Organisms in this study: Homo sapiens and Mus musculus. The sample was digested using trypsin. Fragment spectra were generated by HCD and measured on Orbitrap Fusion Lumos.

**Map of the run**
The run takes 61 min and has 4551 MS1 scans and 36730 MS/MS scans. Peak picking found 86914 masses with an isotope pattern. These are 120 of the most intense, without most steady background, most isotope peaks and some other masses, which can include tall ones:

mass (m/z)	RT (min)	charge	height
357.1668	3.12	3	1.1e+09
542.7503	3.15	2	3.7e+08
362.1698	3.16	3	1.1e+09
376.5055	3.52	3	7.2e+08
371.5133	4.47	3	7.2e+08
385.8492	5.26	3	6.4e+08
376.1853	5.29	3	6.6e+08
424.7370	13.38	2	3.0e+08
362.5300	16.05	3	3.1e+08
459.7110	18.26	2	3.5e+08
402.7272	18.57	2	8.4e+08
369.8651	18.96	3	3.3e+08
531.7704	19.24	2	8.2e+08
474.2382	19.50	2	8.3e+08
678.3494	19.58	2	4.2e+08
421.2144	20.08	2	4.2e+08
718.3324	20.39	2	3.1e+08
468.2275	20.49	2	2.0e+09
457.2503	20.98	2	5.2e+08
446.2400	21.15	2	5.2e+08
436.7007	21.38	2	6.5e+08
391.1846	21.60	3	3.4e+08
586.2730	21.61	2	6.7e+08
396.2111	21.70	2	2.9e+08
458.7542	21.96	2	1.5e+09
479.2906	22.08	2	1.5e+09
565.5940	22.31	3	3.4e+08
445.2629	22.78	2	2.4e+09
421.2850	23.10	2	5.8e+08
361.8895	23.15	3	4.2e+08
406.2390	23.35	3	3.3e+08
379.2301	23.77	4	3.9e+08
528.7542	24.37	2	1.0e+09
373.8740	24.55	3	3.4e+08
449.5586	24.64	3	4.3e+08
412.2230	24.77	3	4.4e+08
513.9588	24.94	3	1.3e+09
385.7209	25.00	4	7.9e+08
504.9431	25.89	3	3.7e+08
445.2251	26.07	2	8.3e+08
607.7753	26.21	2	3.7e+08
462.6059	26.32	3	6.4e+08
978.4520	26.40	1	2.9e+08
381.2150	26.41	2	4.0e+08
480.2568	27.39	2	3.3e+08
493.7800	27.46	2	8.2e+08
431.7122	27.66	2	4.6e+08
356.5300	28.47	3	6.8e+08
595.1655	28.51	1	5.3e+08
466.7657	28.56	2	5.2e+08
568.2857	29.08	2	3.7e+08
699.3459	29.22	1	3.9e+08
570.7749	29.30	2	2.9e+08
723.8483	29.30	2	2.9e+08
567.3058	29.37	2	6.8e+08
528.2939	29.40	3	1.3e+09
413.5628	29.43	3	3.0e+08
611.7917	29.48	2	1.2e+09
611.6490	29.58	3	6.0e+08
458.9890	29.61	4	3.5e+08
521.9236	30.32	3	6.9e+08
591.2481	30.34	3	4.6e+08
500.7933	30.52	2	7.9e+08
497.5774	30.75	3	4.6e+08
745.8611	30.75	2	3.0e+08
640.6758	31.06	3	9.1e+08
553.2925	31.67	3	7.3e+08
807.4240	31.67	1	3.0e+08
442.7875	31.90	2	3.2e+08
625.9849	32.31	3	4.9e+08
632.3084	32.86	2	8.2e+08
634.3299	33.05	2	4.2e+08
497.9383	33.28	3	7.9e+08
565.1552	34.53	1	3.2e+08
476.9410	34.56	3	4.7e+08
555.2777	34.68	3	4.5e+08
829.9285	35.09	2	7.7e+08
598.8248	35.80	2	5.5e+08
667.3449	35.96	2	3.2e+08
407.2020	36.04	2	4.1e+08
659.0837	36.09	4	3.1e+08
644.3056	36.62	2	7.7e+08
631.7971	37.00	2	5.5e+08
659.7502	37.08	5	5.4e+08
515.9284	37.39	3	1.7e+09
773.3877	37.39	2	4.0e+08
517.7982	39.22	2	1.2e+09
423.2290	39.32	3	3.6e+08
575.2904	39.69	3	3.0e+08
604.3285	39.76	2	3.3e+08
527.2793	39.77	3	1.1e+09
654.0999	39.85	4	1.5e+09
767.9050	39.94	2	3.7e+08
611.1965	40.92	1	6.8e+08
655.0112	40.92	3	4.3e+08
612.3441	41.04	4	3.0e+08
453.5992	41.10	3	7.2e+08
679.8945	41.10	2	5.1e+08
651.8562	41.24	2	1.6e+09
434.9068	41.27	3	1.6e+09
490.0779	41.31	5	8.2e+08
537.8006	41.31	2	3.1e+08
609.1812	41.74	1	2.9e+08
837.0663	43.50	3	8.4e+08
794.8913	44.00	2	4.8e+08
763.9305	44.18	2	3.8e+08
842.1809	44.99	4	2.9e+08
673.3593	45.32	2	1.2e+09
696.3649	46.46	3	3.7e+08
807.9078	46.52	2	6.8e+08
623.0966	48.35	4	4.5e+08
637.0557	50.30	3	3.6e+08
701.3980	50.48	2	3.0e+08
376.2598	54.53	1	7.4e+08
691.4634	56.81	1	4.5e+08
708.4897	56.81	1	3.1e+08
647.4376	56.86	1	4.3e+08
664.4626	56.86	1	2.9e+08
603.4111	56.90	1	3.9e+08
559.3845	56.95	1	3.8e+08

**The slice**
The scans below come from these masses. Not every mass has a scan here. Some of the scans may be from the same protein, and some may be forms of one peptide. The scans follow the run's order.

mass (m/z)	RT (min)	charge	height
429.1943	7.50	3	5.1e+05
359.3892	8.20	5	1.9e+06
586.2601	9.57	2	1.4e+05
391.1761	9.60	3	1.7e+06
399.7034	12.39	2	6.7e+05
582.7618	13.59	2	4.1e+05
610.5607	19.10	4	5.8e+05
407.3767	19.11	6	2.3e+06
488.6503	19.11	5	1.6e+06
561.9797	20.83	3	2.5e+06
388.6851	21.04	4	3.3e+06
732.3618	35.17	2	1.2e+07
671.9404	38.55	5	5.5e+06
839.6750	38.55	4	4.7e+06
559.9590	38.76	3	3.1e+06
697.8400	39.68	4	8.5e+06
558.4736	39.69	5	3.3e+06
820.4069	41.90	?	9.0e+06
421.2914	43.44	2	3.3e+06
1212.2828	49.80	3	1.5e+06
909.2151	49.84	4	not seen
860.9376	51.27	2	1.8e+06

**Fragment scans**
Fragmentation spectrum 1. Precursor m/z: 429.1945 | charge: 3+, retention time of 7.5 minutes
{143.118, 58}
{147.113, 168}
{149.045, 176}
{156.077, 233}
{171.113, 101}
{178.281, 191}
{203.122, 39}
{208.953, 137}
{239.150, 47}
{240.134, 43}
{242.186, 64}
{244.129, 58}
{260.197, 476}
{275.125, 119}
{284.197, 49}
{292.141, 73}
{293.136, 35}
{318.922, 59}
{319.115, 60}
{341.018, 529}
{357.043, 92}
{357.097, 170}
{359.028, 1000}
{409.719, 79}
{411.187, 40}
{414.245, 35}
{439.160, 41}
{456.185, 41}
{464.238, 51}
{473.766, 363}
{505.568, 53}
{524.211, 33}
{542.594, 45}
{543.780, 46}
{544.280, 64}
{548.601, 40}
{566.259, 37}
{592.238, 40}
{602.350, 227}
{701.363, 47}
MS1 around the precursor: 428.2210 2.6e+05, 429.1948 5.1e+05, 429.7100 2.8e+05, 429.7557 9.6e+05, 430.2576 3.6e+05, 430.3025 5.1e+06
Fragment assignments: -
Best hit: unidentified

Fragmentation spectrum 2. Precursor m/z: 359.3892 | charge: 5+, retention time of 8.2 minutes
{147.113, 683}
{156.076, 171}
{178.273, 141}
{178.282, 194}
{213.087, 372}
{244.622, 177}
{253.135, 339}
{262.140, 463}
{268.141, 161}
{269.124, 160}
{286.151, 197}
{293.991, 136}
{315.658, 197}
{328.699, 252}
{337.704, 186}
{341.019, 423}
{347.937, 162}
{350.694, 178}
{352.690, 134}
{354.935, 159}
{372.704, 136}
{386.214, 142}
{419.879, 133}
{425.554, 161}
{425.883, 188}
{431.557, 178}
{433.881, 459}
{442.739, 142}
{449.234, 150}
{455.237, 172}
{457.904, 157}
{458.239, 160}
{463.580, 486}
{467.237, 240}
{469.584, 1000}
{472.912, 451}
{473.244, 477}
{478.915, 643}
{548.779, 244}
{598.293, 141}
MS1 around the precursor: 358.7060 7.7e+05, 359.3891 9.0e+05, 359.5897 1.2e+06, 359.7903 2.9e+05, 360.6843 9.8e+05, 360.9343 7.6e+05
Fragment assignments: -
Best hit: no confident match

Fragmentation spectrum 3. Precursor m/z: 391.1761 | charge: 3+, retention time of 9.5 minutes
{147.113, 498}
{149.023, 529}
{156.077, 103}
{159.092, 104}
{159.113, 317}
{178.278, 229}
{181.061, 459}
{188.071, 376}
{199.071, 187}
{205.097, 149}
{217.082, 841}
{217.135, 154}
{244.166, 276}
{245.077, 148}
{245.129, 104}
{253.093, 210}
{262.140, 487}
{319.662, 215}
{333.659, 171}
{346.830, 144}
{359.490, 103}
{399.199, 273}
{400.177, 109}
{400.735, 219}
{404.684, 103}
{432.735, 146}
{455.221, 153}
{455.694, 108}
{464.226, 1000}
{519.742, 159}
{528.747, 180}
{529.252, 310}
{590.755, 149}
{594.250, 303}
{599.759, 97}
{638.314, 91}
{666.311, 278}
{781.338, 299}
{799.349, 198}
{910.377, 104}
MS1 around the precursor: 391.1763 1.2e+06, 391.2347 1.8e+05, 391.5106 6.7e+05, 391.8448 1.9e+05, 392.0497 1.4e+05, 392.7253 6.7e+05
Fragment assignments: y1 147.11, y2 262.14, y3 399.20, y7++ 464.23, y8++ 528.75, b2 245.08, b7 910.38, b7++ 455.69, y7-H2O++ 455.22, y8-H2O++ 519.74, a2 217.08, HD internal 253.09, EGRW internal 529.25, imm W 159.09
Best hit: DEGRWEHDK
Match confidence: almost certain
From: Protein CASC3 (CASC3, O15234)

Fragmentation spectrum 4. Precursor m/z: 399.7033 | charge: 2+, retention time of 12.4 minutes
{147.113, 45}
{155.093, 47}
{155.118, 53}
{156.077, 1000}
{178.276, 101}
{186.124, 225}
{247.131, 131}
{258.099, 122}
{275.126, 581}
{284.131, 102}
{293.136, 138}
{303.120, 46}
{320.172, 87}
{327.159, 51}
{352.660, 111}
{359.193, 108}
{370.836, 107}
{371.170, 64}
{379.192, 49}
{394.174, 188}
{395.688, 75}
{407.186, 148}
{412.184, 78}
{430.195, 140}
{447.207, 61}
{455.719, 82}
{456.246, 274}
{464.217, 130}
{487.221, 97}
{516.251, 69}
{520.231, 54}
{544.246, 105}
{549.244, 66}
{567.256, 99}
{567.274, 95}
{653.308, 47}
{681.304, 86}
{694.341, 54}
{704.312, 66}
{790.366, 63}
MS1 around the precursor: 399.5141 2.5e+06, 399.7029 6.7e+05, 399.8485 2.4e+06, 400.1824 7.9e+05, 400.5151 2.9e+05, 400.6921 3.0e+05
Fragment assignments: y1 147.11, y3 359.19, y4 456.25, y5-H2O 567.27, b5-NH3 520.23, a2 186.12
Best hit: NVEPPDK
Match confidence: highly likely
From: SCL-interrupting locus protein (STIL, Q15468)

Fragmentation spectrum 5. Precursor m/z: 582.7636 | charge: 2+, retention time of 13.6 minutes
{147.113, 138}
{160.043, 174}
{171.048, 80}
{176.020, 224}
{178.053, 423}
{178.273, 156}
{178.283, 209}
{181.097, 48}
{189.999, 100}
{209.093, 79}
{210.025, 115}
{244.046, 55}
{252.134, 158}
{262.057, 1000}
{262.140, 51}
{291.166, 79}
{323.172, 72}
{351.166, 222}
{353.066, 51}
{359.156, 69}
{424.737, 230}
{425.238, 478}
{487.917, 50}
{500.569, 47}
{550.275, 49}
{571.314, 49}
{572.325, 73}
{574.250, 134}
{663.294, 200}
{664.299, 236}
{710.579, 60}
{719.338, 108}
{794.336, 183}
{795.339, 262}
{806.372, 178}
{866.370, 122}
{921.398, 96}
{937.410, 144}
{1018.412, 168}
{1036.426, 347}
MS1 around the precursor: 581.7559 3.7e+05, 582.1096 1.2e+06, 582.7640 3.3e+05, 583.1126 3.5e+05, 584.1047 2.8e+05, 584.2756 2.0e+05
Fragment assignments: y1 147.11, y2 262.14, y6 719.34, y7 806.37, y8 921.40, y9 1036.43, b3 359.16, b9 1018.41, y6-H2O++ 351.17, precursor-NH3++ 574.25
Best hit: KDDSPC(+57.02)SLDK
Match confidence: almost certain
From: Lung adenoma susceptibility protein 2 (LAS2, Q8IYD9)

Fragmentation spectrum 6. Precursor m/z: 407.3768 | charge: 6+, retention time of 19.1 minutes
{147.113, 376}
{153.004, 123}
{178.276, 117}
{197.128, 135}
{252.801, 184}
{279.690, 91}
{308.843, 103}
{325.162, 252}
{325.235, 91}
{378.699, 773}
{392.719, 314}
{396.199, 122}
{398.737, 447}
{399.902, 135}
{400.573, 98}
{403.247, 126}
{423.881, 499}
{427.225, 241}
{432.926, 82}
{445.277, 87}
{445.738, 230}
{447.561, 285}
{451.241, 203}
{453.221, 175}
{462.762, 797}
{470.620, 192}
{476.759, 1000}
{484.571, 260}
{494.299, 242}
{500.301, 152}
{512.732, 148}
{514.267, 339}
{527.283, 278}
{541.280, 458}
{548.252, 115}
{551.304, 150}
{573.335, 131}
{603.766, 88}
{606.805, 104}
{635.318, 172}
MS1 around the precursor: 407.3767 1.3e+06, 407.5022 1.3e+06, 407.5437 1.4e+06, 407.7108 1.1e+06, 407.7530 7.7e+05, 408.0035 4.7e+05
Fragment assignments: y1 147.11, y9++ 445.74, y10++ 514.27, y12++ 606.81, y13++ 635.32, y13+++ 423.88, y14+++ 447.56, b3-H2O 325.16, b4-H2O 396.20, b5-H2O 453.22, b7-H2O++ 378.70, b8-H2O++ 427.23, b9-H2O++ 476.76, b10-H2O++ 541.28, PV internal 197.13, FRPV internal 500.30
Best hit: EGRAGFRPVEAGGQHGGRSGETVK
Match confidence: highly likely
From: Protein CASC3 (CASC3, O15234)

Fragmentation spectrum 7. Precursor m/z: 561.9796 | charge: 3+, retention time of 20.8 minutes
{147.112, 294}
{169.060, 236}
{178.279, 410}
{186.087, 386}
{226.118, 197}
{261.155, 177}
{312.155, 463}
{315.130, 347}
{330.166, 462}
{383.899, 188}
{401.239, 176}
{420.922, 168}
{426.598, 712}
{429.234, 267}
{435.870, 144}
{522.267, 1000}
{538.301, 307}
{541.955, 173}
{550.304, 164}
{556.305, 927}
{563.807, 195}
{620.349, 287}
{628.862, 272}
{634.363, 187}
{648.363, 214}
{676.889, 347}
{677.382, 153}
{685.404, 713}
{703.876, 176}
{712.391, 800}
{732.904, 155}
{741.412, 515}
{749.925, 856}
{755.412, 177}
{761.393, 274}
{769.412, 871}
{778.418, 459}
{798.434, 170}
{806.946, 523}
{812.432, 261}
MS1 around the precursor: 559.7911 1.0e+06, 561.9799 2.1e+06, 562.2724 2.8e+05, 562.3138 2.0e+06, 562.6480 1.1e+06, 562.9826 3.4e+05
Fragment assignments: y1 147.11, y2 261.16, y10++ 628.86, y11++ 685.40, y12++ 749.93, y13++ 806.95, y13+++ 538.30, b2 186.09, b3 315.13, b11++ 648.36, b12++ 712.39, b13++ 769.41, y6-NH3 755.41, y9-NH3++ 563.81, y10-NH3++ 620.35, y11-NH3++ 676.89, y12-NH3++ 741.41, y13-NH3++ 798.43, b2-NH3 169.06, b12-NH3++ 703.88, precursor-NH3+++ 556.31
Best hit: ANELLQRSRQVQNK
Match confidence: almost certain
From: Nuclear pore complex protein Nup155 (NUP155, O75694)

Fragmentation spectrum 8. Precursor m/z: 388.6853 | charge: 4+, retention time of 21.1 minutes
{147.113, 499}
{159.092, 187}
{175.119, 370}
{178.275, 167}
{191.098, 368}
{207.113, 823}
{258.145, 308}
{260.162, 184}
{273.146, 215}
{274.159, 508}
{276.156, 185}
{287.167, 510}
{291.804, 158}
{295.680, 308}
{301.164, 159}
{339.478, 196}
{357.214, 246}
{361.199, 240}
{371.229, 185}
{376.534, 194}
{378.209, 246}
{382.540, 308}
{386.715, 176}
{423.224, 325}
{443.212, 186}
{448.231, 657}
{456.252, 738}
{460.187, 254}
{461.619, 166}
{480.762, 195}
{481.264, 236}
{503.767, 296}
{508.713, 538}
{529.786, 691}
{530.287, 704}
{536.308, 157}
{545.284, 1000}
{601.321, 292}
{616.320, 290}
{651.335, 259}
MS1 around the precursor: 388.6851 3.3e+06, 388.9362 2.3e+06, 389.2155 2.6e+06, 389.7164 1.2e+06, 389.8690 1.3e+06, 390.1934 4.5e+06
Fragment assignments: y1 147.11, y2 276.16, y3 423.22, y4 536.31, y5 651.34, b10++ 508.71, b10+++ 339.48, y2-H2O 258.15
Best hit: PSSHNGPSHDIFEK
Match confidence: highly likely
From: SCL-interrupting locus protein (STIL, Q15468)

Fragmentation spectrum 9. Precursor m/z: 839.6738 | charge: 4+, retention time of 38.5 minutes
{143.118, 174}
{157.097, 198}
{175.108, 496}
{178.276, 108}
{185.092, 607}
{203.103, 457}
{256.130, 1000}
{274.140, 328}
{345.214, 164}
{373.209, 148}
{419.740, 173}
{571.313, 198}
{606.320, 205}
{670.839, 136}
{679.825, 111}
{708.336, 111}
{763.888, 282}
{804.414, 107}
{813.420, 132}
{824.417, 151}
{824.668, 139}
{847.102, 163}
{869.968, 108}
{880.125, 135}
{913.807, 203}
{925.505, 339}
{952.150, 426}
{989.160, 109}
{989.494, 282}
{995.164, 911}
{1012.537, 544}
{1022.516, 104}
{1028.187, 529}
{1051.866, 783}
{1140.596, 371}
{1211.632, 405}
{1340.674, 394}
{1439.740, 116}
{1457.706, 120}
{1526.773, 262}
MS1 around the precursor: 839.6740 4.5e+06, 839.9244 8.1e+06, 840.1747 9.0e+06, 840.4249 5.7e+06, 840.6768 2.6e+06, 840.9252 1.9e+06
Fragment assignments: y4 571.31, y7++ 419.74, y8 925.51, y9 1012.54, y10 1140.60, y11 1211.63, y11++ 606.32, y12 1340.67, y12++ 670.84, y13 1439.74, y14 1526.77, y14++ 763.89, y15++ 813.42, y16++ 869.97, y22+++ 804.41, y23+++ 847.10, y24+++ 880.13, y25+++ 913.81, y26+++ 952.15, y27+++ 995.16, y28+++ 1028.19, y29+++ 1051.87, b2 203.10, b3 274.14, b4 373.21, b2-H2O 185.09, b3-H2O 256.13, a2 175.11, a4 345.21
Best hit: TTAVEDTVQAGRQMELVSVEAQSSPGLHMRK
Match confidence: almost certain
From: SCL-interrupting locus protein (STIL, Q15468)

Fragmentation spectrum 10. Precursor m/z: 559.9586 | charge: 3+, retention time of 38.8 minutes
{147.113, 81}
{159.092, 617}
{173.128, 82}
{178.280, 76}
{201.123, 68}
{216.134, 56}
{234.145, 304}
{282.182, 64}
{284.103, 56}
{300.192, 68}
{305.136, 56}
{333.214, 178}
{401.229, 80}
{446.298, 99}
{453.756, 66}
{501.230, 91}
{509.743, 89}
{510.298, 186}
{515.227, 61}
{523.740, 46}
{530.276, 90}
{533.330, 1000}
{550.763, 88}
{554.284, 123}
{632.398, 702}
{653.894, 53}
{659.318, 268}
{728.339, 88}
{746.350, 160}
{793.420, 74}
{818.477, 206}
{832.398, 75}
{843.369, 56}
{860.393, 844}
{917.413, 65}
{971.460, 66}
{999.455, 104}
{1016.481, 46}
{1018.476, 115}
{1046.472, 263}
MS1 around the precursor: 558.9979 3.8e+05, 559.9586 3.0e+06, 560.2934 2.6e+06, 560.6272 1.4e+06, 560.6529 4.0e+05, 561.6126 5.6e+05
Fragment assignments: y1 147.11, y2 234.15, y3 333.21, y4 446.30, y5 533.33, y6 632.40, y7 818.48, b4 530.28, b5 659.32, b6 746.35, b7 860.39, b8 1046.47, b8++ 523.74, y2-H2O 216.13, y7-NH3++ 401.23, b6-H2O 728.34, b7-NH3 843.37, b8-NH3++ 515.23, a7 832.40, a8 1018.48, precursor-NH3+++ 554.28, SL-CO internal 173.13, SL internal 201.12, VSL-H2O internal 282.18, VSL internal 300.19, imm W 159.09
Best hit: LREMESNWVSLVSK
Match confidence: almost certain
From: Pre-mRNA-splicing factor SPF27 (BCAS2, O75934)

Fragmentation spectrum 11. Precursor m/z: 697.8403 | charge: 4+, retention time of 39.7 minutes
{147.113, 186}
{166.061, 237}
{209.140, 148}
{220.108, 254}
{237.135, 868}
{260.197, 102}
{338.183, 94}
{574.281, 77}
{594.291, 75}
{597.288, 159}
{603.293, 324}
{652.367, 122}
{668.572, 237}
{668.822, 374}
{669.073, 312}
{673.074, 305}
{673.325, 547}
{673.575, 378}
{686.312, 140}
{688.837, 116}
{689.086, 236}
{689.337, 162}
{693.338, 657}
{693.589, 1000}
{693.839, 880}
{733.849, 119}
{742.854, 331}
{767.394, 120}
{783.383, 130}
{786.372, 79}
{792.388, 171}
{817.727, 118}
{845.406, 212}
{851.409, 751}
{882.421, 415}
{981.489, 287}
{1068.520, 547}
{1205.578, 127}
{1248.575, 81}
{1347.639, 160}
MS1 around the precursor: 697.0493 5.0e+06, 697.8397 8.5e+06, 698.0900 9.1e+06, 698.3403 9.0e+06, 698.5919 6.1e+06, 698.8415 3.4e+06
Fragment assignments: y1 147.11, y2 260.20, y6 652.37, y7 767.39, y8 882.42, y9 981.49, y10 1068.52, y11 1205.58, y11++ 603.29, y21+++ 817.73, y22+++ 851.41, y23++++ 673.07, b2 237.14, b3 338.18, b11++ 686.31, b12++ 742.85, b13++ 792.39, b14+++ 574.28, y11-H2O++ 594.29, b12-H2O++ 733.85, b13-H2O++ 783.38, a2 209.14, precursor-H2O++++ 693.34, precursor-NH3++++ 693.59, y23++++ iso1 673.33, y23++++ iso2 673.58, precursor-NH3++++ iso1 693.84
Best hit: VHTQELC(+57.02)SREMIVHSVDDFSSALK
Match confidence: almost certain
From: SCL-interrupting locus protein (STIL, Q15468)

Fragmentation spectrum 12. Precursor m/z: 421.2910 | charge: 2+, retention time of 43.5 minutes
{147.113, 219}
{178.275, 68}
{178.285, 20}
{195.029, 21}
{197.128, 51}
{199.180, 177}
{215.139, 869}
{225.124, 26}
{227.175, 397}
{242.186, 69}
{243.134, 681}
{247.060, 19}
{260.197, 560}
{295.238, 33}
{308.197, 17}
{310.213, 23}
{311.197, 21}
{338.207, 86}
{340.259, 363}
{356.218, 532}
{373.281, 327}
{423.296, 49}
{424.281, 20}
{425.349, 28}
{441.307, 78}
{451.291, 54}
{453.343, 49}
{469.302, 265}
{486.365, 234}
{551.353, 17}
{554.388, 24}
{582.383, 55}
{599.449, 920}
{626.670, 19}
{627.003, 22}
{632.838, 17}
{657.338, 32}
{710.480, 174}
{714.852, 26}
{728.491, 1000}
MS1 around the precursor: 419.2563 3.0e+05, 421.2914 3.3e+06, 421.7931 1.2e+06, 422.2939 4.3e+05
Fragment assignments: y1 147.11, y2 260.20, y3 373.28, y4 486.37, y5 599.45, y6 728.49, b2 243.13, b3 356.22, b4 469.30, b5 582.38, y2-H2O 242.19, y6-H2O 710.48, b2-H2O 225.12, b3-H2O 338.21, b4-H2O 451.29, a2 215.14, a4 441.31, a5 554.39, LL-CO internal 199.18, LL internal 227.18, LLI internal 340.26, LLIL internal 453.34
Best hit: IELLILK
Match confidence: almost certain
From: Lung adenoma susceptibility protein 2 (LAS2, Q8IYD9)

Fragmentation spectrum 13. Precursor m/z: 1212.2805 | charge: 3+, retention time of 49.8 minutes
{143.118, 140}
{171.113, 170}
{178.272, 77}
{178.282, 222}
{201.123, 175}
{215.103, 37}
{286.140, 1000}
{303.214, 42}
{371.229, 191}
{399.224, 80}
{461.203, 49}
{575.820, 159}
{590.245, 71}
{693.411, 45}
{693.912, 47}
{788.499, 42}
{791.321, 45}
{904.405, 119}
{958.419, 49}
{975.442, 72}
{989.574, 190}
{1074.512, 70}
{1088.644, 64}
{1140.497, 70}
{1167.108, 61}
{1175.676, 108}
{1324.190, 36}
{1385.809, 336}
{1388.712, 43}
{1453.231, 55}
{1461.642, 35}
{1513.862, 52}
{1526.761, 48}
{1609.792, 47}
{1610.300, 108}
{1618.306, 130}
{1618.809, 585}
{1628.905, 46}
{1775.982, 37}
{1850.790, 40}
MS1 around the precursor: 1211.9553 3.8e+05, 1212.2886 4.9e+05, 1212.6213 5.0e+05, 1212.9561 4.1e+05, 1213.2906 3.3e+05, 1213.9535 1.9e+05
Fragment assignments: y2 303.21, y7 788.50, y9 989.57, y10 1088.64, y11 1175.68, y13 1385.81, y13++ 693.41, y14 1513.86, y15 1628.91, y16 1775.98, y21++ 1167.11, y24++ 1324.19, y25++ 1388.71, y26++ 1453.23, y27++ 1526.76, y29++ 1618.81, b2 171.11, b3 286.14, b4 399.22, y29-H2O++ 1609.79, y29-NH3++ 1610.30, a2 143.12, a4 371.23, LS internal 201.12, VD internal 215.10, PSFE internal 461.20, PSFEE internal 590.25, y13++ iso1 693.91
Best hit: AVDIPSFEESNIAVEEEFN(+0.98)QPLSVSNSSLVVRK
Match confidence: highly likely
From: SCL-interrupting locus protein (STIL, Q15468)

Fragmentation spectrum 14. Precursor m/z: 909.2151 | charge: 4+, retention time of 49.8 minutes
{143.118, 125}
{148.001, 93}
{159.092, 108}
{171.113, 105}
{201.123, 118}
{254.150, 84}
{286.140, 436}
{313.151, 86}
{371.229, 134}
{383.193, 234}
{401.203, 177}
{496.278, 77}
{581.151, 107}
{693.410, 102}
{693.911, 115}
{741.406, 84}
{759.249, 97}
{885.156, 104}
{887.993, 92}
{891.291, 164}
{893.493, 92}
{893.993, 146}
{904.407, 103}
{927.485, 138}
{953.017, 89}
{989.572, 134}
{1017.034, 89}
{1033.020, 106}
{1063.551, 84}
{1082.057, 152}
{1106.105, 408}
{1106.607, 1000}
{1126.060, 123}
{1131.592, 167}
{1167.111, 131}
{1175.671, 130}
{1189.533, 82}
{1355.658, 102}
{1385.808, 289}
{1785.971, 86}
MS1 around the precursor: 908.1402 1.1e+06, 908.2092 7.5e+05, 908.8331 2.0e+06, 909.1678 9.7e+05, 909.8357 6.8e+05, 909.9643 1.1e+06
Against scan 13, this peptide measures about 0.99 Da lighter. Shared peaks include that scan's b2, b3, y9, y11, y13 and y13++.
Fragment assignments: y9 989.57, y11 1175.67, y13 1385.81, y13++ 693.41, y16++ 887.99, y18++ 1017.03, b2 171.11, b3 286.14, b5 496.28, b11 1189.53, b13-H2O 1355.66, a2 143.12, y13++ iso1 693.91
Best hit: AVDIPSFEESNIAVEEEFNQPLSVSNSSLVVRK
Match confidence: highly likely
From: SCL-interrupting locus protein (STIL, Q15468)

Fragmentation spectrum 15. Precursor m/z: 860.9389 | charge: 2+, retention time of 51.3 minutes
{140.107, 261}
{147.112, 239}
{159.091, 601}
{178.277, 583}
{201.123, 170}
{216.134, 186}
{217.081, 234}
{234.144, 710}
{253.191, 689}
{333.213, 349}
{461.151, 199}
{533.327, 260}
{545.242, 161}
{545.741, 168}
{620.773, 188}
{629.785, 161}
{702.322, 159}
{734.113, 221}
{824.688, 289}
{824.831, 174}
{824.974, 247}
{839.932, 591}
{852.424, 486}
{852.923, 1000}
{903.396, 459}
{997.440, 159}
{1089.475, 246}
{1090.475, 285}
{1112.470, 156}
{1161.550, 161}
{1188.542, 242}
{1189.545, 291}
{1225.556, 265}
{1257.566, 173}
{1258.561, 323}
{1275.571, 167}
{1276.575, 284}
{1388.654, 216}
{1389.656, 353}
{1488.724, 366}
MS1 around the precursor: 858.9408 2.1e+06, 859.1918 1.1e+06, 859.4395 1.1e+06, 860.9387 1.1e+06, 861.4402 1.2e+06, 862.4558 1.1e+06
Fragment assignments: y1 147.11, y2 234.14, y3 333.21, y5 533.33, b5 702.32, b7 903.40, b8 1089.48, b8++ 545.24, b9 1188.54, b10 1275.57, b11 1388.65, y2-H2O 216.13, b10-H2O 1257.57, precursor-NH3++ 852.42, SL internal 201.12, ES internal 217.08, imm W 159.09, b8++ iso1 545.74, b8 iso1 1090.48, b9 iso1 1189.55, b11 iso1 1389.66
Best hit: (+43.01)-LREMESNWVSLVSK
Match confidence: about even
From: Pre-mRNA-splicing factor SPF27 (BCAS2, O75934), if the peptide is right

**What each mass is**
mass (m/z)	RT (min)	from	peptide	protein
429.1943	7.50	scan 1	not assigned	-
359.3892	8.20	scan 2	not assigned	-
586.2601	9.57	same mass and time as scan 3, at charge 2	DEGRWEHDK	CASC3
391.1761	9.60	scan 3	DEGRWEHDK	CASC3
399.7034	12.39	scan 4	NVEPPDK	STIL
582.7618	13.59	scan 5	KDDSPC(+57.02)SLDK	LAS2
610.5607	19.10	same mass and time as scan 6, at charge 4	EGRAGFRPVEAGGQHGGRSGETVK	CASC3
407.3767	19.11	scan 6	EGRAGFRPVEAGGQHGGRSGETVK	CASC3
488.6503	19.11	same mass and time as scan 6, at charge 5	EGRAGFRPVEAGGQHGGRSGETVK	CASC3
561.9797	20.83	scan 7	ANELLQRSRQVQNK	NUP155
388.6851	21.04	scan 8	PSSHNGPSHDIFEK	STIL
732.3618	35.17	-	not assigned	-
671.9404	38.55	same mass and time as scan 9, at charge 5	TTAVEDTVQAGRQMELVSVEAQSSPGLHMRK	STIL
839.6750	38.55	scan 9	TTAVEDTVQAGRQMELVSVEAQSSPGLHMRK	STIL
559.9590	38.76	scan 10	LREMESNWVSLVSK	BCAS2
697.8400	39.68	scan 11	VHTQELC(+57.02)SREMIVHSVDDFSSALK	STIL
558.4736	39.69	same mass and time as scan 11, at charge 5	VHTQELC(+57.02)SREMIVHSVDDFSSALK	STIL
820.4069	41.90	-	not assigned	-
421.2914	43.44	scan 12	IELLILK	LAS2
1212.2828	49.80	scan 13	AVDIPSFEESNIAVEEEFN(+0.98)QPLSVSNSSLVVRK	STIL
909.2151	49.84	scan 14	AVDIPSFEESNIAVEEEFNQPLSVSNSSLVVRK	STIL
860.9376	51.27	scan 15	(+43.01)-LREMESNWVSLVSK (only a guess)	BCAS2, if the peptide is right

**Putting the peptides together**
- Scans 3 and 6: 2 peptides of Protein CASC3 (CASC3, O15234). These scans cover residues 214-222 and 321-344 of its 703 residues.
- Scans 4, 8, 9, 11, 13 and 14: 5 peptides of SCL-interrupting locus protein (STIL, Q15468). These scans cover residues 128-151, 342-348, 524-537, 756-786 and 847-879 of its 1287 residues.
- Scans 5 and 12: 2 peptides of Lung adenoma susceptibility protein 2 (LAS2, Q8IYD9). These scans cover residues 200-206 and 224-233 of its 372 residues.